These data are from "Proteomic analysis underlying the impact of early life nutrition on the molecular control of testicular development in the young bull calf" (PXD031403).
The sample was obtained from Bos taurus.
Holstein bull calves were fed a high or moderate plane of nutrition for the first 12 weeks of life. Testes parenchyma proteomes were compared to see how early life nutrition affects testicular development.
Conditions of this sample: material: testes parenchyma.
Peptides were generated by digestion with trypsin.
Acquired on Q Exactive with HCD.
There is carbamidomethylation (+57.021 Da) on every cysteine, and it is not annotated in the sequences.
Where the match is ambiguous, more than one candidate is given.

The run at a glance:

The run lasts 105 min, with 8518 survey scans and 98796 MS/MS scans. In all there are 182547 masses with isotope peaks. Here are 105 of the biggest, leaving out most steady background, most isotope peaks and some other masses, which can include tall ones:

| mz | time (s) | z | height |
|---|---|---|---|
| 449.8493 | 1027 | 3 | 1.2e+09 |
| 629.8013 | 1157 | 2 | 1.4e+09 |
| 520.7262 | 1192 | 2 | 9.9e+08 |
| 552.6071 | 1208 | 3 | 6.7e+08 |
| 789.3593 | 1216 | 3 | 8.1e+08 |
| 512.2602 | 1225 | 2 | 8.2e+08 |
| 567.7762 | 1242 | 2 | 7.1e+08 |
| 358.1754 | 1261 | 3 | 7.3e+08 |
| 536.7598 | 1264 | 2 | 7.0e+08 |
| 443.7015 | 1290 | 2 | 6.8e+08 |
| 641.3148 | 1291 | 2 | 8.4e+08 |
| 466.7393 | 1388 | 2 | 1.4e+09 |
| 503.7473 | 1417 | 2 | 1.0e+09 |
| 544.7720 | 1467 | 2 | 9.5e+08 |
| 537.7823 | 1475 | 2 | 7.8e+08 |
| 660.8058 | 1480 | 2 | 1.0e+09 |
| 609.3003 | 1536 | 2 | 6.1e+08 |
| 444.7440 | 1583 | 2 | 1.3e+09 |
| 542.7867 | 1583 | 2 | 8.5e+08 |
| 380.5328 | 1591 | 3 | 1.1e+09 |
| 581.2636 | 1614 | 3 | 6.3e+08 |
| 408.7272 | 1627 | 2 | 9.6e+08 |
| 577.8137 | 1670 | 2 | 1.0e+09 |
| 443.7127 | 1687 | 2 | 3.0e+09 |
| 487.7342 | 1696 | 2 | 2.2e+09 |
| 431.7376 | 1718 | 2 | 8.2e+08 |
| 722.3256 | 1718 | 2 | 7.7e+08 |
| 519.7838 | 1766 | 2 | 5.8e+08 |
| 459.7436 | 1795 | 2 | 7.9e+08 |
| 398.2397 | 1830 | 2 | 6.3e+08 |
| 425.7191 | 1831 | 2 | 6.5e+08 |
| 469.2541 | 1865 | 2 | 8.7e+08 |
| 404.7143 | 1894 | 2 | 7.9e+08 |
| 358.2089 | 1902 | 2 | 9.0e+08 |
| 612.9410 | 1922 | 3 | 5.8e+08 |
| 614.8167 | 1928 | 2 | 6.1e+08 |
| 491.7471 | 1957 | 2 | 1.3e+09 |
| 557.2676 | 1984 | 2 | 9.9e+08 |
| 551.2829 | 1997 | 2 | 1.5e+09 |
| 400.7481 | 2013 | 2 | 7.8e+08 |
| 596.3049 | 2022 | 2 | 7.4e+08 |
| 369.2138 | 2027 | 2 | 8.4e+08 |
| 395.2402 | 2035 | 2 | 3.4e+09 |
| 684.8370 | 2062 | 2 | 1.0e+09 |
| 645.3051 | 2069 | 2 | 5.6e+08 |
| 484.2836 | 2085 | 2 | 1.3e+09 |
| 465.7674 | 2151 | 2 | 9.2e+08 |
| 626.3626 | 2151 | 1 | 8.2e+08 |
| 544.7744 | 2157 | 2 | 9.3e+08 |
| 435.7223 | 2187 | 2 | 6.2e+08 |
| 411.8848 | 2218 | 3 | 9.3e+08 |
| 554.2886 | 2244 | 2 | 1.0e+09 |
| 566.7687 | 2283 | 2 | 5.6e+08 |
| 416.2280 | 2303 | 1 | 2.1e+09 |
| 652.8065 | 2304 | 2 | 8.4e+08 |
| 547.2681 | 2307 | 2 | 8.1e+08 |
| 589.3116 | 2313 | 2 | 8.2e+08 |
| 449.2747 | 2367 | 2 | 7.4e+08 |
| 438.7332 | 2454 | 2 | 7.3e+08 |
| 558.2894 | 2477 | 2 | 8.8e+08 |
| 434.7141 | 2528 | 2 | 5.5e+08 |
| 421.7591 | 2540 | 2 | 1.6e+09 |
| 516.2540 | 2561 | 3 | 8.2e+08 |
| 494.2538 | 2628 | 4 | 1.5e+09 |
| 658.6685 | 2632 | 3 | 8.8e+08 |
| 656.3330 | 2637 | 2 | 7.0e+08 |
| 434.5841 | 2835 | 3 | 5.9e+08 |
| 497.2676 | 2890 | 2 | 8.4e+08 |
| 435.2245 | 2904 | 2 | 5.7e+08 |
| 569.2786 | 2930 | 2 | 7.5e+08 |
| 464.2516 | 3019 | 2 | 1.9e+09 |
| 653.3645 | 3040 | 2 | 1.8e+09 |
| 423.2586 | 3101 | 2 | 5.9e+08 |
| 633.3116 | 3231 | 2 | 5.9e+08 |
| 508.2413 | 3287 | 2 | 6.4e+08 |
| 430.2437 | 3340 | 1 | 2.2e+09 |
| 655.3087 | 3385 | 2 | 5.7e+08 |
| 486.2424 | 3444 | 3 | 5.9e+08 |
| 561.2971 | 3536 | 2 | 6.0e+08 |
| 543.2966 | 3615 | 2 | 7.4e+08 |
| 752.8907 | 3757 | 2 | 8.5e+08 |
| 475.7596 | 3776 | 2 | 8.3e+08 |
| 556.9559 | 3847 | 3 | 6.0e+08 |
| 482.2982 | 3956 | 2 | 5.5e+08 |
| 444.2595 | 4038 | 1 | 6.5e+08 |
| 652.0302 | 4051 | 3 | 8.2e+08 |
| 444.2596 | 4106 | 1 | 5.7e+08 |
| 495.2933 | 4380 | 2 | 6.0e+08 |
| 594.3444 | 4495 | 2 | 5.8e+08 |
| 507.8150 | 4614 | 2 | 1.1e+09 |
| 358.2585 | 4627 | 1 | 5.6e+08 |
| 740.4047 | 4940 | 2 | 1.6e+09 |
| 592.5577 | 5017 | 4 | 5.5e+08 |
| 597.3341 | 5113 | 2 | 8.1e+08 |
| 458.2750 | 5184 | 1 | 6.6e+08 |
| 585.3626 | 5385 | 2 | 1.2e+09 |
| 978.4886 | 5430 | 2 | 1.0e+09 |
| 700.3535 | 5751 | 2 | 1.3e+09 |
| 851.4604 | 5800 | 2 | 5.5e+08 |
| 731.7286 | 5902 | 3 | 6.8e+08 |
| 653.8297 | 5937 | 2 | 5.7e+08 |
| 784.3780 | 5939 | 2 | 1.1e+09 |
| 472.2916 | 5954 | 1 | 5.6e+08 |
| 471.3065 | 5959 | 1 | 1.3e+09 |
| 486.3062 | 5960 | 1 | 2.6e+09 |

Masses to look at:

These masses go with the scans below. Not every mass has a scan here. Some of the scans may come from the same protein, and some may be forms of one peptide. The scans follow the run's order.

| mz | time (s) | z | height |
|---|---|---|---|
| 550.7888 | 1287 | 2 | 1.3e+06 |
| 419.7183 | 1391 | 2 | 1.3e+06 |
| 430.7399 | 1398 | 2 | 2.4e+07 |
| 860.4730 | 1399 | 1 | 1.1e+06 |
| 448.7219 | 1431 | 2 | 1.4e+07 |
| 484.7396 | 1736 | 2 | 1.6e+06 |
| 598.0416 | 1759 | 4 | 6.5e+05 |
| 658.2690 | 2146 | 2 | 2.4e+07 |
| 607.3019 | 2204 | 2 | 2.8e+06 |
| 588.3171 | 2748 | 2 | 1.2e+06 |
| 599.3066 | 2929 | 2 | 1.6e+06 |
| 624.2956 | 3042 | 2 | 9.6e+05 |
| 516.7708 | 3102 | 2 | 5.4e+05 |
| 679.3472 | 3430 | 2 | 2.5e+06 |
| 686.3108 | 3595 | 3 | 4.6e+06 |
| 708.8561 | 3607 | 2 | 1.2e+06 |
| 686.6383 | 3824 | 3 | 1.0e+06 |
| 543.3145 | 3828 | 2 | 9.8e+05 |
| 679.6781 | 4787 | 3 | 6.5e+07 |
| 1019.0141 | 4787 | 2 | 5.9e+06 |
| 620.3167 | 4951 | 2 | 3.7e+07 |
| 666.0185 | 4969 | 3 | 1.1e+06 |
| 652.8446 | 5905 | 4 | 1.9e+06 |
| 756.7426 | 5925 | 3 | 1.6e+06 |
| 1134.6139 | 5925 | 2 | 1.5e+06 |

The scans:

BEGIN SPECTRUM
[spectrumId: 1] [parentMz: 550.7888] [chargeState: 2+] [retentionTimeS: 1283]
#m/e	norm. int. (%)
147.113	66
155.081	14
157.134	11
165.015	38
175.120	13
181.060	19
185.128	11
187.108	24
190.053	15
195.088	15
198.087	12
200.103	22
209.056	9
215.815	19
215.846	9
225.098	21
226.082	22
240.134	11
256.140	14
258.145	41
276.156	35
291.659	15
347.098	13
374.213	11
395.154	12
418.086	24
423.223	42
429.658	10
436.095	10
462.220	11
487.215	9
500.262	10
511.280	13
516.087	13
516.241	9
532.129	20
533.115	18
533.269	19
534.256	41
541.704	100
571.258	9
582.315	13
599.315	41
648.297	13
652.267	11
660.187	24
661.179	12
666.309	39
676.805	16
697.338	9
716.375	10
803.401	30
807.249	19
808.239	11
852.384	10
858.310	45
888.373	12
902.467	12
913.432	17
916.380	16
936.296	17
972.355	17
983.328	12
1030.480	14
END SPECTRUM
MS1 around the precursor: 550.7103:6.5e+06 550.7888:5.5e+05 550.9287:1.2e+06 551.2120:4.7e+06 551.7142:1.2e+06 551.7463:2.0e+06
Peptide: TPVSGQAGEVR
Est. probability: 90%
From: Laminin subunit gamma 3 (LAMC3, F1N0T1)
Peak labels:
- y1, 175.120
- y10++, 500.262
- y7, 716.375
- y8, 803.401
- y9, 902.467
Likely co-fragmented peptide: GAAVGHQGEFDAHQAR/3 at m/z 550.93, with b3 200.103, y3 374.213, y5 582.315, y6 697.338

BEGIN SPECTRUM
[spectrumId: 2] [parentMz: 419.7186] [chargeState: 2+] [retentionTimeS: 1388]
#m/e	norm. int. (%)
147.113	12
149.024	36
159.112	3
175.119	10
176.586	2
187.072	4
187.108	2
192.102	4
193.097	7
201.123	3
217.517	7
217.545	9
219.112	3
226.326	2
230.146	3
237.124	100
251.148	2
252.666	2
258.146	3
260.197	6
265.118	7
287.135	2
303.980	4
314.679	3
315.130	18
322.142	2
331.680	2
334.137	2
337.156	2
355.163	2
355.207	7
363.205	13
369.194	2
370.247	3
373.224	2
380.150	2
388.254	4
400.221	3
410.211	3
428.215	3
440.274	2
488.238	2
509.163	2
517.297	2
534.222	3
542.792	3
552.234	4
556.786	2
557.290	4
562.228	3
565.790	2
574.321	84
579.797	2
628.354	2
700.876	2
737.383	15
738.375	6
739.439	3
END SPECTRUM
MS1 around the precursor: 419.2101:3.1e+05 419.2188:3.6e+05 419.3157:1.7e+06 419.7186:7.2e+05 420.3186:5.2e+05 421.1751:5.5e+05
Peptide: TYGEQLK
Est. probability: 99%
From: Interferon-induced GTP-binding protein Mx1 (MX1, P79135)
Peak labels:
- y1, 147.113
- internal GE, 187.072
- a2, 237.124
- y2, 260.197
- b2, 265.118
- internal GEQ, 315.130
- b3, 322.142
- y6++, 369.194
- y3-H2O, 370.247
- y3, 388.254
- internal GEQL, 428.215
- y4, 517.297
- y5-NH3, 557.290
- y5, 574.321
- y6, 737.383

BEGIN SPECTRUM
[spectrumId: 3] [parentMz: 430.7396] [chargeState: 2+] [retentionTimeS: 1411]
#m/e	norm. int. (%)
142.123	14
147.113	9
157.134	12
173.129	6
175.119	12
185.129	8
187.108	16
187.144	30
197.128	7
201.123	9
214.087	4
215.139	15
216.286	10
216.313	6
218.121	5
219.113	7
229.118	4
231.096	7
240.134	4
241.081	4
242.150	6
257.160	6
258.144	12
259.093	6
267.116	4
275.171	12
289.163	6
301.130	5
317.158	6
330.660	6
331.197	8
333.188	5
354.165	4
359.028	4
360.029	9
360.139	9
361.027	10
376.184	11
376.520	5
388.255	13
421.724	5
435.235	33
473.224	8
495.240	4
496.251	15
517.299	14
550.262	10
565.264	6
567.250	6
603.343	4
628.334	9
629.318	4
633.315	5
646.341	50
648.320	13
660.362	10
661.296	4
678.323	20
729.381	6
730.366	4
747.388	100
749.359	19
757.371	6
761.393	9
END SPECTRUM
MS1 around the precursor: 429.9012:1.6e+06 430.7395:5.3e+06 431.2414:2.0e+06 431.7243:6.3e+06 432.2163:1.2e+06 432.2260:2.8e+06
Peptide: ITEELQK
Est. probability: 98%
From: Interferon-induced GTP-binding protein Mx1 (MX1, P79135)
Peak labels:
- y1, 147.113
- a2, 187.144
- b2-H2O, 197.128
- b2, 215.139
- internal TE, 231.096
- internal EE-H2O, 241.081
- internal LQ, 242.150
- y2-H2O, 257.160
- y2-NH3, 258.144
- internal EE, 259.093
- y2, 275.171
- internal TEE, 360.139
- y3, 388.255
- b4, 473.224
- y4, 517.299
- y5-H2O, 628.334
- y5-NH3, 629.318
- y5, 646.341
- y6-H2O, 729.381
- y6-NH3, 730.366
- y6, 747.388

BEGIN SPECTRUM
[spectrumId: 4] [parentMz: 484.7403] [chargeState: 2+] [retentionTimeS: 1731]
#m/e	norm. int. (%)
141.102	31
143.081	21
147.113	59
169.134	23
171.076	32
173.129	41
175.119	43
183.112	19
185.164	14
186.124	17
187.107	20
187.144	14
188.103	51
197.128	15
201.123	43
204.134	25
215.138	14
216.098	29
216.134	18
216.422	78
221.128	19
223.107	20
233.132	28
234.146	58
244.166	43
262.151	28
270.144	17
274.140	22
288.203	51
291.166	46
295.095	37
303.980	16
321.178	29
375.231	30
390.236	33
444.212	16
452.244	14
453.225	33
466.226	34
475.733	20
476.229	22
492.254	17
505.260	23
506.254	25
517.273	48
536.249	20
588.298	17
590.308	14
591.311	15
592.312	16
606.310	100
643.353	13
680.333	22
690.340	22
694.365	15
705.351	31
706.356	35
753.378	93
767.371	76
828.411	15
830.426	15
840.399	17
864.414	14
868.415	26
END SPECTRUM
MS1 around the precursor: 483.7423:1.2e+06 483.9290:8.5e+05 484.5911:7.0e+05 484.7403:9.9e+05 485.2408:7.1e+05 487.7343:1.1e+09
Peptide: NTFTDVSGK
Est. probability: 99%
From: Interferon-induced GTP-binding protein Mx1 (MX1, P79135)
Peak labels:
- y1, 147.113
- y2-H2O, 186.124
- y2-NH3, 187.107
- a2, 188.103
- y2, 204.134
- b2, 216.098
- y3-NH3, 274.140
- y3, 291.166
- y4, 390.236
- prec-H2O++, 475.733
- prec-NH3++, 476.229
- y5, 505.260
- y6-H2O, 588.298
- y6, 606.310
- y7, 753.378

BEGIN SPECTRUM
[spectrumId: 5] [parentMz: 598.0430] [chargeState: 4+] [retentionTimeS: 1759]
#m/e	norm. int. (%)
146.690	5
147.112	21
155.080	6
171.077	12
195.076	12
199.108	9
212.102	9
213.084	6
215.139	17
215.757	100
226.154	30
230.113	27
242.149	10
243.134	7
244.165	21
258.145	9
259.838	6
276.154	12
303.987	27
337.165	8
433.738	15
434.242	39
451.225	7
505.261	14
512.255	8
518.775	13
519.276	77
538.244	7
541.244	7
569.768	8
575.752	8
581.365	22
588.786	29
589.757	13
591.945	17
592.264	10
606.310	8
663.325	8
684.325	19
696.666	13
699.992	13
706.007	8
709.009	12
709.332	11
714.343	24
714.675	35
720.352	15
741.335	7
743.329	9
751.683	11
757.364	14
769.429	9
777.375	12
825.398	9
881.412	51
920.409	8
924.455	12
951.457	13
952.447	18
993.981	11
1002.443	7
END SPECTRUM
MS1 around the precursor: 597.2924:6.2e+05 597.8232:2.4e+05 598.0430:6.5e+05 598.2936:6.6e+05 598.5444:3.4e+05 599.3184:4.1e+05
Peptide: TQATPKPEDRDQPFGNTTGAEK at M+1
Est. probability: 99%
From: Nucleolar protein 1 (NOP2, F1N3G2)
Peak labels:
- y1, 147.112
- b2-H2O, 212.102
- b2-NH3, 213.084
- b2, 230.113
- y2-H2O, 258.145
- y2, 276.154
- y5, 505.261
- y6, 606.310
- b12++, 684.325
- y19+++, 696.666
- y7, 720.352
- y8, 777.375
- y16++, 881.412
- y9, 924.455
- y18++, 993.981

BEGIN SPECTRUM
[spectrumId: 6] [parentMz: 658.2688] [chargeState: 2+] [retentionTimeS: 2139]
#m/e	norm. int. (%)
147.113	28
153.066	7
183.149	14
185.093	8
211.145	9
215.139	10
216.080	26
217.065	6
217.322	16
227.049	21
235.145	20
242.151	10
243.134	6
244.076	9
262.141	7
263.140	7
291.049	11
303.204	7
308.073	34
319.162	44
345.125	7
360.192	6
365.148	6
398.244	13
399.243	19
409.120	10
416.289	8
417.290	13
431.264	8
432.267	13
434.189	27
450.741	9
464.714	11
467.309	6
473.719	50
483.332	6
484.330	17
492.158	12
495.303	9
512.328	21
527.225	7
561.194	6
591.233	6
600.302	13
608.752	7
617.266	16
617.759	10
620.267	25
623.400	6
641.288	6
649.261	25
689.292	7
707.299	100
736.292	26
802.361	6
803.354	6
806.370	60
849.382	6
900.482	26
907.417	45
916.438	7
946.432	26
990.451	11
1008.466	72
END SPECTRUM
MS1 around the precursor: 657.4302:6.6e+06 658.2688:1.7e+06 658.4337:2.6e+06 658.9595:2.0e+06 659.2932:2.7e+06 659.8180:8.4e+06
Peptide: CM[Oxidation]TTVSWDGDK
Est. probability: 99%
From: Retinol-binding protein 1 (RBP1, P02694)
Peak labels:
- y1, 147.113
- b2-CH4SO, 244.076
- y2, 262.141
- b2, 308.073
- y3, 319.162
- b3-CH4SO, 345.125
- b3, 409.120
- y4, 434.189
- b4-H2O, 492.158
- b5-H2O, 591.233
- y5, 620.267
- prec-H2O++, 649.261
- y6-H2O, 689.292
- y6, 707.299
- y7, 806.370
- y8, 907.417
- y9-H2O, 990.451
- y9, 1008.466

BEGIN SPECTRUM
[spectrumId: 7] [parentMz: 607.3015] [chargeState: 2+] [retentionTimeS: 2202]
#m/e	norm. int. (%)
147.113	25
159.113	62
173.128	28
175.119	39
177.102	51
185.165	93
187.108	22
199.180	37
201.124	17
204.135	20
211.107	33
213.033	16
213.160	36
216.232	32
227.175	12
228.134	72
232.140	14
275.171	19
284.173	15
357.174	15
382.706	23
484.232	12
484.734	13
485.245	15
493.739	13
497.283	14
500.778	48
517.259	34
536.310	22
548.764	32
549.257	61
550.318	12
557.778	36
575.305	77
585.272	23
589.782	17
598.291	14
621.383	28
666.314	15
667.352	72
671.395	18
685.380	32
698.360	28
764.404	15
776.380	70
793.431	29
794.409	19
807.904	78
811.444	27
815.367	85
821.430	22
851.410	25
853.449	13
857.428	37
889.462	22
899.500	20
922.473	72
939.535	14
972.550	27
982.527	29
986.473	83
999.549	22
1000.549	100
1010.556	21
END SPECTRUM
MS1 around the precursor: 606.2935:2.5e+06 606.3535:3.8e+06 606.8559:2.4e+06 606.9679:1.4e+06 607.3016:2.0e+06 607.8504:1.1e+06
Peptide: VQEGDHM[Oxidation]IIR
Est. probability: 98%
From: Retinol-binding protein 1 (RBP1, P02694)
Peak labels:
- y1, 175.119
- b2-NH3, 211.107
- b2, 228.134
- b3, 357.174
- y8-H2O++, 484.734
- y8++, 493.739
- y9-H2O++, 548.764
- y9-NH3++, 549.257
- prec-CH4SO++, 575.305
- prec-H2O++, 598.291
- y5-CH4SO, 621.383
- y5, 685.380
- y7-CH4SO, 793.431
- y7, 857.428
- y8-CH4SO, 922.473
- y8, 986.473

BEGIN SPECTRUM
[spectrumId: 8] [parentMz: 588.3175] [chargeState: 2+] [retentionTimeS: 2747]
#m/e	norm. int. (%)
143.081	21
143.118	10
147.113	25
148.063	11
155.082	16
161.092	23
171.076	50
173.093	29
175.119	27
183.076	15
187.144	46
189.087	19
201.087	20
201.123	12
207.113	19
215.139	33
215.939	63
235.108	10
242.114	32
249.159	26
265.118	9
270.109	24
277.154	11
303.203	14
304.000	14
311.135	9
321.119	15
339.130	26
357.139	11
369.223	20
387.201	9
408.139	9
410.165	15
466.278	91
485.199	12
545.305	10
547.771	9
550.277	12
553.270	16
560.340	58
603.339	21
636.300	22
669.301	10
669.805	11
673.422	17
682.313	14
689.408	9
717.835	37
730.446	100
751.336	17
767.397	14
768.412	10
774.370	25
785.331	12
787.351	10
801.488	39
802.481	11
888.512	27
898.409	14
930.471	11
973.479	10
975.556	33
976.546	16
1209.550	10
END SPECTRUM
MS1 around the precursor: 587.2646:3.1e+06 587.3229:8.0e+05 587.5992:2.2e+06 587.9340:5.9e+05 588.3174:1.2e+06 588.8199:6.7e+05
Peptide: EASSAGLGSIGVK
Est. probability: 99%
From: SR-related CTD associated factor 1 (SCAF1, F1MEK3)
Peak labels:
- y1, 147.113
- a2, 173.093
- b2-H2O, 183.076
- b2, 201.087
- b3-H2O, 270.109
- y3, 303.203
- b4-H2O, 357.139
- b6-H2O, 485.199
- y6, 560.340
- y7, 673.422
- y8, 730.446
- y9, 801.488
- y10, 888.512
- y11, 975.556

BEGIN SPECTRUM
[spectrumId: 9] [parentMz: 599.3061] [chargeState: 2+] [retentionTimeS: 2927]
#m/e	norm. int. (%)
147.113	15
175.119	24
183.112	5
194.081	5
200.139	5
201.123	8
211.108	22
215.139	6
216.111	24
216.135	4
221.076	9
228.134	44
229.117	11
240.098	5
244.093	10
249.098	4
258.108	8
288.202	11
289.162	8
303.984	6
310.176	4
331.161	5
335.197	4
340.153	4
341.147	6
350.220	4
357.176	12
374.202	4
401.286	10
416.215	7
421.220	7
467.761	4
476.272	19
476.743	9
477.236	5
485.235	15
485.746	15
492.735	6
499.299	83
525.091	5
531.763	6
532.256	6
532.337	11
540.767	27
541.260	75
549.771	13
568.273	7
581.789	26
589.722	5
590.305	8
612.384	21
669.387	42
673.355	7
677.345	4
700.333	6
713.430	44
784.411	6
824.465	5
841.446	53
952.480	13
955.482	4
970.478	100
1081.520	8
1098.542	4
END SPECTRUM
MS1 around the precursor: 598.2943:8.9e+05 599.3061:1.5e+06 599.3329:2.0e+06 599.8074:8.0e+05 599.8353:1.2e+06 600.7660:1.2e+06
Relative to scan 7, the neutral mass is about 15.99 Da lighter. Recurring here: scan 7's b2, b3 and y1. Shifted by that mass, divided by the ion's charge: scan 7's y5 to 669.387, y7 to 841.446, y8 to 970.478, y8++ to 485.746.
Peptide: VQEGDHMIIR
Est. probability: 99%
From: Retinol-binding protein 1 (RBP1, P02694)
Peak labels:
- y1, 175.119
- a2, 200.139
- b2-NH3, 211.108
- b2, 228.134
- internal QE-H2O, 240.098
- internal QE, 258.108
- y2, 288.202
- y5++, 335.197
- b3-NH3, 340.153
- b3, 357.176
- y3, 401.286
- y7++, 421.220
- y8-H2O++, 476.743
- y8-NH3++, 477.236
- y8++, 485.746
- y4, 532.337
- y9-H2O++, 540.767
- y9-NH3++, 541.260
- y9++, 549.771
- prec-H2O++, 590.305
- y5, 669.387
- y6, 784.411
- y7, 841.446
- y8-H2O, 952.480
- y8, 970.478
- y9-NH3, 1081.520
- y9, 1098.542

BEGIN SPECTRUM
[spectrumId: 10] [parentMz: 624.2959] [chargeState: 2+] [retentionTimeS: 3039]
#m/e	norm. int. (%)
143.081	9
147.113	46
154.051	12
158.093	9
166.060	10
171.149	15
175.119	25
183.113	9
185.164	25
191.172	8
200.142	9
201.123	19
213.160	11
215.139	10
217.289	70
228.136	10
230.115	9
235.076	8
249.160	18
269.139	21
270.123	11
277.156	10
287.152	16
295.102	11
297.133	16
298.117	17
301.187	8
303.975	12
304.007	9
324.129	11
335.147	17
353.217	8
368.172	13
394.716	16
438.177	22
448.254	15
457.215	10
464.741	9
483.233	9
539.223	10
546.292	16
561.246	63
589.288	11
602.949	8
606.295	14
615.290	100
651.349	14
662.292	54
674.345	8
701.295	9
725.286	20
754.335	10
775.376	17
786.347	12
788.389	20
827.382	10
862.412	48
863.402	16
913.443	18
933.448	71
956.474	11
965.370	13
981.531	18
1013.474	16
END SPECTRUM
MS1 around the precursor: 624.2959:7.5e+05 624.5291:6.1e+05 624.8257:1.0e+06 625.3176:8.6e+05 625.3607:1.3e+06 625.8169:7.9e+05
Peptide: QWASLTPECR
Est. probability: 99%
From: Proteasome adapter and scaffold protein ECM29 (ECPAS, A0A3Q1MHX1)
Peak labels:
- y1-NH3, 158.093
- y1, 175.119
- internal SL-H2O, 183.113
- internal SL, 201.123
- internal LT, 215.139
- a2, 287.152
- b2-H2O, 297.133
- b2-NH3, 298.117
- y2, 335.147
- b3-H2O, 368.172
- y4, 561.246
- prec-H2O++, 615.290
- y5, 662.292
- y6, 775.376
- y7, 862.412
- b8, 913.443
- y8, 933.448

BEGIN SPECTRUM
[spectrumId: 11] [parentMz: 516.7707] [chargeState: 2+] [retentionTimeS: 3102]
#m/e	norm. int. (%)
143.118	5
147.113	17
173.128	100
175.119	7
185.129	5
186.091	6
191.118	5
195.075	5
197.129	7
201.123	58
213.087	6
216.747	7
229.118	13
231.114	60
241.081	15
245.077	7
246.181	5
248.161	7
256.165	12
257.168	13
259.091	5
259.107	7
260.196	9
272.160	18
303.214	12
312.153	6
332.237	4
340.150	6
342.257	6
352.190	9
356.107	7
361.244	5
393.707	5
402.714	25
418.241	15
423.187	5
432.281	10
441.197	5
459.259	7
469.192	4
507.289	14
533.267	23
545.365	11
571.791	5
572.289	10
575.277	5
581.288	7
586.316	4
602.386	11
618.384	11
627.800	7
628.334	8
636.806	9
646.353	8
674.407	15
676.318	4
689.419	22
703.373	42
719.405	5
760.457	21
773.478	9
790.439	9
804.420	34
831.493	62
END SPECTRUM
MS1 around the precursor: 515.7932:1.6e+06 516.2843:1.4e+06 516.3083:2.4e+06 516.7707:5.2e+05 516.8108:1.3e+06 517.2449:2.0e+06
Peptide: DLTGIDDRK
Est. probability: 99%
From: Retinol-binding protein 1 (RBP1, P02694)
Peak labels:
- y1, 147.113
- a2, 201.123
- b2, 229.118
- internal LTG, 272.160
- y2, 303.214
- b3-H2O, 312.153
- y6++, 352.190
- y7-H2O++, 393.707
- y7++, 402.714
- y3, 418.241
- y8++, 459.259
- y4, 533.267
- y5, 646.353
- y6, 703.373
- y7, 804.420

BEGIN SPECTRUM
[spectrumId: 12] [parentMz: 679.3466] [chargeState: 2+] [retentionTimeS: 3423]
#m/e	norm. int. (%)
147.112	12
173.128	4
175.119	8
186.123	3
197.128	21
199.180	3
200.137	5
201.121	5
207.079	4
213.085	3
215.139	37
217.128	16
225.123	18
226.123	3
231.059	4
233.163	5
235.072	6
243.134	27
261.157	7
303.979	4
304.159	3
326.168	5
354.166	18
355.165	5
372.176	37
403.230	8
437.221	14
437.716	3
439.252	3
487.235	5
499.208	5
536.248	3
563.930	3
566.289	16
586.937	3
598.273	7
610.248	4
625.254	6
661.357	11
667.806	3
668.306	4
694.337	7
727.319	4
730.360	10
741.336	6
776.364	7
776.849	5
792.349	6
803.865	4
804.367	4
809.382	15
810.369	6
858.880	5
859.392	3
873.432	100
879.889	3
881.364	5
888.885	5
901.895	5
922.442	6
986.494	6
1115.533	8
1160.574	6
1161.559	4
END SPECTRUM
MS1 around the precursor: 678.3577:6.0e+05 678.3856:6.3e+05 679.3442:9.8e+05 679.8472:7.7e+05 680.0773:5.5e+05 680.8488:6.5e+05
Peptide: EIEIPDASQVEK
Est. probability: 99%
From: Interferon-induced GTP-binding protein Mx1 (MX1, P79135)
Peak labels:
- y1, 147.112
- internal PD, 213.085
- a2, 215.139
- b2-H2O, 225.123
- b2, 243.134
- b3-H2O, 354.166
- b3, 372.176
- y8++, 437.221
- y6, 661.357
- y8, 873.432

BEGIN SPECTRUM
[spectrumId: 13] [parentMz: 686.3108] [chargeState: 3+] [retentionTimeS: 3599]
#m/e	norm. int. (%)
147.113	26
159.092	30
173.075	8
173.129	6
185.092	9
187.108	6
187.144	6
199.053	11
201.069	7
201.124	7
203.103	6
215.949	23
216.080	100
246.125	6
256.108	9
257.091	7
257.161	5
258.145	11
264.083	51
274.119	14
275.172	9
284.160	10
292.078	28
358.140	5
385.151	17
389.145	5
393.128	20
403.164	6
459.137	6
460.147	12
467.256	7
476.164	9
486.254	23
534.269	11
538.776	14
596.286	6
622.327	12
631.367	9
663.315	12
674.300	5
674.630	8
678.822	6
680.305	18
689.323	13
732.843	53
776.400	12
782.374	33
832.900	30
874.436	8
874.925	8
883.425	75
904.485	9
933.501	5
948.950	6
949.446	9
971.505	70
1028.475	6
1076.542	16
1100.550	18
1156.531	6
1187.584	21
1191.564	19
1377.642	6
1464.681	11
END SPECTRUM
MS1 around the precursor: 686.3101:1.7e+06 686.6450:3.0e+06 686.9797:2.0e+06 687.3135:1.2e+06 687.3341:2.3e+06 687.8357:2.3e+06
Peptide: CMTTVSWDGDKLECVQK
Est. probability: 99%
From: Retinol-binding protein 1 (RBP1, P02694)
Peak labels:
- y1, 147.113
- imm. W, 159.092
- internal TV-CO, 173.129
- internal TT-H2O, 185.092
- internal VS, 187.108
- internal TV, 201.124
- internal TT, 203.103
- internal SW-CO, 246.125
- internal SW-H2O, 256.108
- y2-H2O, 257.161
- y2-NH3, 258.145
- a2, 264.083
- internal SW, 274.119
- y2, 275.172
- b2, 292.078
- internal LEC-H2O, 385.151
- internal SWD, 389.145
- b3, 393.128
- internal LEC, 403.164
- b4-H2O, 476.164
- internal DKLE, 486.254
- y4, 534.269
- y9++, 538.776
- y10++, 596.286
- y5, 663.315
- prec-H2O+++, 680.305
- y11++, 689.323
- y12++, 732.843
- y6, 776.400
- y13++, 782.374
- y14++, 832.900
- y15-NH3++, 874.925
- y15++, 883.425
- y7, 904.485
- y16++, 948.950
- y16++ isotope, 949.446
- y9, 1076.542
- y10, 1191.564
- y11, 1377.642
- y12, 1464.681

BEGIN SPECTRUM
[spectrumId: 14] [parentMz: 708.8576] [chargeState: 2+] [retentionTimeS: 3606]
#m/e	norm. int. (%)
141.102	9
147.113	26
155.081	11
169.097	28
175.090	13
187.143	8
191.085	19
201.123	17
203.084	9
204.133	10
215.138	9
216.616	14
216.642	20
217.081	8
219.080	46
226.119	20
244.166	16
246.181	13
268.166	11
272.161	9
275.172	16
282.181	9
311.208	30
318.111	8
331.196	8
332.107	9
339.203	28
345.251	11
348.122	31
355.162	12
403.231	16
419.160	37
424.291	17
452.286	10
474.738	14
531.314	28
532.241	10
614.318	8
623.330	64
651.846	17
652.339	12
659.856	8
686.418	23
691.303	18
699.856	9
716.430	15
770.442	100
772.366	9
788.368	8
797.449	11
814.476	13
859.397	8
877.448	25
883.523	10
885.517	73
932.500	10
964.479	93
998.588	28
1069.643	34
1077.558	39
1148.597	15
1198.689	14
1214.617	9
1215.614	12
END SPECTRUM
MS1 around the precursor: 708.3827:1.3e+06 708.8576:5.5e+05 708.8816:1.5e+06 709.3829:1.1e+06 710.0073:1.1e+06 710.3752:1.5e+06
Peptide: AMDTDLPAAPSLSK
Est. probability: 99%
From: Nucleolar protein 1 (NOP2, F1N3G2)
Peak labels:
- y1, 147.113
- a2, 175.090
- b2, 203.084
- b3, 318.111
- b4, 419.160
- y5, 531.314
- prec-H2O++, 699.856
- y8, 770.442
- y9, 883.523
- y12, 1214.617
- y12 isotope, 1215.614

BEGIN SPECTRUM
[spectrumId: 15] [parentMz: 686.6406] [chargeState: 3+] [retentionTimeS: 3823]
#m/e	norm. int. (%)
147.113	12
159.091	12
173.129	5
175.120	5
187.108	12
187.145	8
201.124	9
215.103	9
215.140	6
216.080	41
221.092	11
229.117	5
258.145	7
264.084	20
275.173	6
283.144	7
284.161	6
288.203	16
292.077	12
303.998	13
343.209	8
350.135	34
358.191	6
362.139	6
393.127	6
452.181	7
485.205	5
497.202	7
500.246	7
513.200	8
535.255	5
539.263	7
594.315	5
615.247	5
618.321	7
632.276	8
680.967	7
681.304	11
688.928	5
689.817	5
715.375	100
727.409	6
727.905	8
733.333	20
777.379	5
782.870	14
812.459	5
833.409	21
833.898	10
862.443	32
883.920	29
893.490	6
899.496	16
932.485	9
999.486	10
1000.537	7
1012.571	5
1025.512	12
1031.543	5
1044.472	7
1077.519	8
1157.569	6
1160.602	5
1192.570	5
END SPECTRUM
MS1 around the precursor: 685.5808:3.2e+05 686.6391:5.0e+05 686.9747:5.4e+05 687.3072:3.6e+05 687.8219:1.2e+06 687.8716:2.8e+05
Compared with scan 13, the neutral mass is about 0.99 Da heavier. Recurring here: scan 13's b2, b3 and y1. Moved by the same mass, divided by the ion's charge: that scan's y4 to 535.255, y6 to 777.379, y9 to 1077.519, y9++ to 539.263, y10 to 1192.570.
Peptide: CMTTVSWDGDKLECVQ[Deamidated]K
Est. probability: 80%
From: Retinol-binding protein 1 (RBP1, P02694), if the peptide is right
Peak labels:
- y1, 147.113
- imm. W, 159.091
- y2-H2O, 258.145
- a2, 264.084
- b2, 292.077
- y3-NH3, 358.191
- b3, 393.127
- y4, 535.255
- y9++, 539.263
- prec-NH3+++, 680.967
- y11-NH3++, 681.304
- y11++, 689.817
- y12++, 733.333
- y6, 777.379
- y13++, 782.870
- y14++, 833.409
- y15++, 883.920
- y9, 1077.519
- y10, 1192.570

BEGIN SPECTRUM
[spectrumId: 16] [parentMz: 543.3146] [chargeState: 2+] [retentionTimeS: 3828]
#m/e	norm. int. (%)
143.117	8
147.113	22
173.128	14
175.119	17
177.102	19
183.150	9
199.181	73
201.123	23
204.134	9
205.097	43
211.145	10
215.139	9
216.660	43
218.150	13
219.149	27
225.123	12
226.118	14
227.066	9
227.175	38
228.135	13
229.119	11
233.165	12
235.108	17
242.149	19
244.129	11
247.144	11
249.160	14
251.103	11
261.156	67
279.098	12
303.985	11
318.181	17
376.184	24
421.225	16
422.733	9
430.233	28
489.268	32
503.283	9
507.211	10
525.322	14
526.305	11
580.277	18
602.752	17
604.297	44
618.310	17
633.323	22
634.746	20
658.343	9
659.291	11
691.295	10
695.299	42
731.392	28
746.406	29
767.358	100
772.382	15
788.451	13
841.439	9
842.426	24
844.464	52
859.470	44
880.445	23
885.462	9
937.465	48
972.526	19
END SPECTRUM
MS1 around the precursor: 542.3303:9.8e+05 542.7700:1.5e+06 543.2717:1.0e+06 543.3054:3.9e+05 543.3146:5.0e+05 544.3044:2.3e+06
Peptide: ILQLDLENK
Est. probability: 99%
From: GRIP and coiled-coil domain-containing protein 1 (GCC1, E1BJZ4)
Peak labels:
- y1, 147.113
- a2, 199.181
- b2, 227.175
- y2-NH3, 244.129
- y2, 261.156
- y7-H2O++, 421.225
- y7++, 430.233
- y4, 503.283
- y5, 618.310
- y6, 731.392
- y7-H2O, 841.439
- y7-NH3, 842.426
Likely co-fragmented peptide: FGIYDIDNK/2 at m/z 542.77, with b2 205.097, b3 318.181, y3 376.184, y4 489.268, y5 604.297, y6 767.358, y7 880.445, y8 937.465

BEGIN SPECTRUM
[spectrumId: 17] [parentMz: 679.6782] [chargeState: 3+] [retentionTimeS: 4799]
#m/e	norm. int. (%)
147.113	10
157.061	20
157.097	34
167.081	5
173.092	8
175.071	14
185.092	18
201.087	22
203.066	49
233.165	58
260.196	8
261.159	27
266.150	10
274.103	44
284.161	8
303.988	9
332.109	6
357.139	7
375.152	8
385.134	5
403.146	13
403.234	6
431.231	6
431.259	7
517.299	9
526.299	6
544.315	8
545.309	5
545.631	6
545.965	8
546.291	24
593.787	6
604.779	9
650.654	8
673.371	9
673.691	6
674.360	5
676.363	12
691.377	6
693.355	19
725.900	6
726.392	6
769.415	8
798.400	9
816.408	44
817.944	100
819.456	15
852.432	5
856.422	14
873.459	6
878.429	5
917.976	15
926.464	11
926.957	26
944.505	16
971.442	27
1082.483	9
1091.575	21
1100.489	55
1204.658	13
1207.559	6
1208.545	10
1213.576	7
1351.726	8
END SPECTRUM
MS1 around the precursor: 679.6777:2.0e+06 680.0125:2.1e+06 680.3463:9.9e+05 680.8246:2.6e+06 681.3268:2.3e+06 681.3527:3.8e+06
Peptide: SDAEPSVFLFKPSDEQLK
Est. probability: 99%
From: IGK protein (IGK, Q05B55)
Peak labels:
- y1, 147.113
- internal PS-CO, 157.097
- internal PS-H2O, 167.081
- internal AE-CO, 173.092
- a2, 175.071
- internal PS, 185.092
- internal AE, 201.087
- b2, 203.066
- internal FL-CO, 233.165
- y2, 260.196
- internal FL, 261.159
- internal PSV-H2O, 266.150
- b3, 274.103
- internal PSV, 284.161
- internal SDE, 332.109
- a4, 375.152
- b4-H2O, 385.134
- b4, 403.146
- internal PSVF, 431.231
- y4, 517.299
- internal PSVFL, 544.315
- y9++, 546.291
- y11++, 676.363
- internal PSVFLF, 691.377
- y12++, 725.900
- y13++, 769.415
- y7-H2O, 798.400
- y7, 816.408
- y14++, 817.944
- y15-H2O++, 873.459
- y16++, 917.976
- y8, 944.505
- y9, 1091.575
- y10, 1204.658
- y11, 1351.726

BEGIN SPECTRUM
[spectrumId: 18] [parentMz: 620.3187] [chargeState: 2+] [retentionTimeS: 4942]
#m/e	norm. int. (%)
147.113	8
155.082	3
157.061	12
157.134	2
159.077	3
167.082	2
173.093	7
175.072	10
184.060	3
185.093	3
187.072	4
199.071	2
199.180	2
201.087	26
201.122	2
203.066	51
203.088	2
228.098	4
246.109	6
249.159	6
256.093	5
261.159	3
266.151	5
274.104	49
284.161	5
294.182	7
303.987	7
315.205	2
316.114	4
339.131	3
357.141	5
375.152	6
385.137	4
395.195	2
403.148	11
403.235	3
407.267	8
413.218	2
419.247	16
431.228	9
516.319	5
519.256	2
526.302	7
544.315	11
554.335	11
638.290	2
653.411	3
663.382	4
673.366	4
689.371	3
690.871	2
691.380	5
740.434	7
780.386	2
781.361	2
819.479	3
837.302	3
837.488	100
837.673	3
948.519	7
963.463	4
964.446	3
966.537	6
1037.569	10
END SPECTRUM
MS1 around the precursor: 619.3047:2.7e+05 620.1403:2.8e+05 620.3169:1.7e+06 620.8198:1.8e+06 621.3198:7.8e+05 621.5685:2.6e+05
Relative to scan 17, the neutral mass is about 797.39 Da lighter. Shared peaks include that scan's b2, b3, b4 and y1. Moved by the same mass, divided by the ion's charge: that scan's y9 to 294.182 (y2 here), y10 to 407.267 (y3 here), y11 to 554.335 (y4 here), y14++ to 419.247 (y7++ here).
Peptide: SDAEPSVFLFK
Est. probability: 99%
From: IGK protein (IGK, Q05B55)
Peak labels:
- y1, 147.113
- internal DA-CO, 159.077
- internal PS-H2O, 167.082
- internal AE-CO, 173.093
- a2, 175.072
- internal PS, 185.093
- internal DA, 187.072
- internal AE, 201.087
- b2, 203.066
- a3, 246.109
- b3-H2O, 256.093
- internal FL, 261.159
- internal PSV-H2O, 266.151
- b3, 274.104
- internal PSV, 284.161
- y2, 294.182
- internal DAE, 316.114
- a4, 375.152
- b4-H2O, 385.137
- b4, 403.148
- y3, 407.267
- y7++, 419.247
- internal PSVF, 431.228
- internal PSVFL, 544.315
- y4, 554.335
- y5, 653.411
- internal PSVFLF, 691.380
- y6, 740.434
- y7-H2O, 819.479
- y7, 837.488
- y8-H2O, 948.519
- y8, 966.537
- y9, 1037.569

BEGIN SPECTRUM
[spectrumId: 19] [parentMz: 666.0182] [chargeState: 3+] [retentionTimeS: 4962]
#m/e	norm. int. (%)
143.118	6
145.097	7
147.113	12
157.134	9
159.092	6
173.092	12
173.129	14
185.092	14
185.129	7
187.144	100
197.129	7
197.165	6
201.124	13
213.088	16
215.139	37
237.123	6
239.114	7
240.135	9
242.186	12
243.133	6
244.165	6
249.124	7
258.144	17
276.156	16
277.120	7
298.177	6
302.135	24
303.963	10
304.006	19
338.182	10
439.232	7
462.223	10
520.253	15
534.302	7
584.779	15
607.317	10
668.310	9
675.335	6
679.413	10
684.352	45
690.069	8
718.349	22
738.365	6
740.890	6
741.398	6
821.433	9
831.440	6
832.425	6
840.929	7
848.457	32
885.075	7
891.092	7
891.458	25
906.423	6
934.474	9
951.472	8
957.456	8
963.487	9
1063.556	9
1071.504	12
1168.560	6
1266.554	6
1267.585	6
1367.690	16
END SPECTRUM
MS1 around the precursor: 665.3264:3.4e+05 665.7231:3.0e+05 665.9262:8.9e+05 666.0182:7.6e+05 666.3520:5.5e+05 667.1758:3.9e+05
Peptide: TITAEIPGHLDPGFLASEK
Est. probability: 99%
From: LOC615069 protein (LOC615069, A5PJU4)
Peak labels:
- y1, 147.113
- internal LA-CO, 157.134
- y3-H2O++, 173.092
- internal DP-CO, 185.092
- internal LA, 185.129
- a2, 187.144
- b2-H2O, 197.129
- internal DP, 213.088
- b2, 215.139
- internal EI, 243.133
- y2-H2O, 258.144
- y2, 276.156
- b3-H2O, 298.177
- internal TAE, 302.135
- internal PGHLD, 520.253
- y11++, 607.317
- y13-H2O++, 675.335
- y13++, 684.352
- y14++, 740.890
- y14++ isotope, 741.398
- y8-NH3, 831.440
- y16-NH3++, 832.425
- y16++, 840.929
- y8, 848.457
- y17++, 891.458
- y9, 963.487
- y13, 1367.690

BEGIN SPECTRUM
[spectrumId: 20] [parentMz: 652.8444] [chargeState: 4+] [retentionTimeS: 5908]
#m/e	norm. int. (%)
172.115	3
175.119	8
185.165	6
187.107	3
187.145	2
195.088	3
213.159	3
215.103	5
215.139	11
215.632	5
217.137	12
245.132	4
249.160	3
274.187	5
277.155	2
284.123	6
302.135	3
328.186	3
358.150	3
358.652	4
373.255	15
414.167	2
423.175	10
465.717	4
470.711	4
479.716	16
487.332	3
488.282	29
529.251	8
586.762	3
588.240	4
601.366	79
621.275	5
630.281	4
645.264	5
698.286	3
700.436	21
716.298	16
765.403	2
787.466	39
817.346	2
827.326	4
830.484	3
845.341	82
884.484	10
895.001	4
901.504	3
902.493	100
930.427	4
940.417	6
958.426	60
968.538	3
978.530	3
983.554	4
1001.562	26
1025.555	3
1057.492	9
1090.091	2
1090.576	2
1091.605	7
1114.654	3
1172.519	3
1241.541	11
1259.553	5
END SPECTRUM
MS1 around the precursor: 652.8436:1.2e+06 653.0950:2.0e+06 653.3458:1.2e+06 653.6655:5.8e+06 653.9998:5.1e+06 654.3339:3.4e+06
Peptide: MLANENFEEYLRALDVNVALRK
Est. probability: 90%
From: Retinol-binding protein 1 (RBP1, P02694)
Peak labels:
- a2, 217.137
- b2, 245.132
- y4, 487.332
- y6, 700.436
- y14++, 830.484
- y15++, 895.001
- y16++, 968.538
- y17++, 1025.555
- y18++, 1090.091
Likely co-fragmented peptide: GHYTEGAELVDSVLDVVR/3 at m/z 653.67, with y1 175.119, b2 195.088, y2 274.187, b3 358.150, y3 373.255, y4 488.282, b5 588.240, y5 601.366, b6 645.264, b7 716.298, y7 787.466, b8 845.341, y8 902.493, b9 958.426, y9 1001.562, b10 1057.492, b11 1172.519, b12 1259.553

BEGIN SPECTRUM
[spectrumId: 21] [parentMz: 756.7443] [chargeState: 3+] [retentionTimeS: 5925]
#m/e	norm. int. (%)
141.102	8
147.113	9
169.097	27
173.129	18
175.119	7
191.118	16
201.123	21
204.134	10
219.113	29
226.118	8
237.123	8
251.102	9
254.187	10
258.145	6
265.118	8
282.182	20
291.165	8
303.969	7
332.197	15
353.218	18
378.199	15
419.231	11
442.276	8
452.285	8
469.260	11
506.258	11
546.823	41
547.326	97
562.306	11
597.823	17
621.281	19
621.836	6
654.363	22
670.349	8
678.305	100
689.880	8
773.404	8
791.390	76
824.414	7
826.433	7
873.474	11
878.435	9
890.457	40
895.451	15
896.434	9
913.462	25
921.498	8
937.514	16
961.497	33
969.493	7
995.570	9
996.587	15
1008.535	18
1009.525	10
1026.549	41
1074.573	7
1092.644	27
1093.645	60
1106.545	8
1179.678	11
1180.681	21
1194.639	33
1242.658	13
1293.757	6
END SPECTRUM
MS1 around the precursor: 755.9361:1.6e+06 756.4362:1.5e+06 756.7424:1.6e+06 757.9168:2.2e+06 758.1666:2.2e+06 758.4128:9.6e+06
Peptide: SLGVEQDLALPAIAVIGDQSSGK
Est. probability: 99%
From: Interferon-induced GTP-binding protein Mx1 (MX1, P79135)
Peak labels:
- internal PA-CO, 141.102
- y1, 147.113
- internal PA, 169.097
- a2, 173.129
- b2, 201.123
- y2, 204.134
- b3, 258.145
- internal ALP, 282.182
- y3, 291.165
- internal ALPA, 353.218
- y4, 378.199
- internal PAIAV, 452.285
- y5, 506.258
- y6, 621.281
- y13++, 621.836
- y7, 678.305
- y8, 791.390
- b8-H2O, 824.414
- y9, 890.457
- b9-H2O, 895.451
- b9-NH3, 896.434
- b9, 913.462
- y10, 961.497
- b10-H2O, 1008.535
- b10-NH3, 1009.525
- b10, 1026.549
- y11, 1074.573
- b12, 1194.639
- y13, 1242.658
Likely co-fragmented peptide: AFLSPPTLLEGPLR/2 at m/z 755.94, with y1 175.119, b2 219.113, b3 332.197, b4 419.231, y4 442.276, y10 1092.644, y11 1179.678

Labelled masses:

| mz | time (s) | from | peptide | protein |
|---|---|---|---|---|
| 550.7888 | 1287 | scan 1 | TPVSGQAGEVR | LAMC3 |
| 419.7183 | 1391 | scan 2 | TYGEQLK | MX1 |
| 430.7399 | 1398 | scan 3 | ITEELQK | MX1 |
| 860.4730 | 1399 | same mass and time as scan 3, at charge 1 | ITEELQK | MX1 |
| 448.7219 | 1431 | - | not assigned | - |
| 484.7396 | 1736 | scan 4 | NTFTDVSGK | MX1 |
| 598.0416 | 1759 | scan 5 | TQATPKPEDRDQPFGNTTGAEK at M+1 | NOP2 |
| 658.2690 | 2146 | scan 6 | CM[Oxidation]TTVSWDGDK | RBP1 |
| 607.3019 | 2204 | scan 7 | VQEGDHM[Oxidation]IIR | RBP1 |
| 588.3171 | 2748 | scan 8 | EASSAGLGSIGVK | SCAF1 |
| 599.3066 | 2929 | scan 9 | VQEGDHMIIR | RBP1 |
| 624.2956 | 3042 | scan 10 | QWASLTPECR | ECPAS |
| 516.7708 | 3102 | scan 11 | DLTGIDDRK | RBP1 |
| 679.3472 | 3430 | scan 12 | EIEIPDASQVEK | MX1 |
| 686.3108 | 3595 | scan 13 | CMTTVSWDGDKLECVQK | RBP1 |
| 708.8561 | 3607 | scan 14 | AMDTDLPAAPSLSK | NOP2 |
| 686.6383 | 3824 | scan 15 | CMTTVSWDGDKLECVQ[Deamidated]K (uncertain) | RBP1, if the peptide is right |
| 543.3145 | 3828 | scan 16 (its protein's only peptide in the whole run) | ILQLDLENK | GCC1 (rests on one peptide) |
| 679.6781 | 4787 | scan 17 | SDAEPSVFLFKPSDEQLK | IGK |
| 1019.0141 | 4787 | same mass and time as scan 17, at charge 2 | SDAEPSVFLFKPSDEQLK | IGK |
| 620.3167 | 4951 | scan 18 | SDAEPSVFLFK | IGK |
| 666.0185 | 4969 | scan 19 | TITAEIPGHLDPGFLASEK | LOC615069 protein (A5PJU4) |
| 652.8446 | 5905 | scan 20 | MLANENFEEYLRALDVNVALRK | RBP1 |
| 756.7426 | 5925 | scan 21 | SLGVEQDLALPAIAVIGDQSSGK | MX1 |
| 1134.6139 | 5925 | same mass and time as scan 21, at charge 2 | SLGVEQDLALPAIAVIGDQSSGK | MX1 |

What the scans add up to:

- Scans 2, 3, 4, 12 and 21: 5 peptides of Interferon-induced GTP-binding protein Mx1 (MX1, P79135). These scans cover residues 50-72, 119-130, 342-348, 471-479 and 593-599 of its 648 residues.
- Scans 5 and 14: 2 peptides of Nucleolar protein 1 (NOP2, F1N3G2). These scans cover residues 734-769 of its 830 residues.
- Scans 6, 7, 9, 11, 13 and 20: 5 peptides of Retinol-binding protein 1 (RBP1, P02694). These scans cover residues 11-32, 44-53 and 74-99 of its 135 residues. Scan 15 may belong here too.
- Scans 17 and 18: 2 peptides of IGK protein (IGK, Q05B55). These scans cover residues 134-151 of its 240 residues.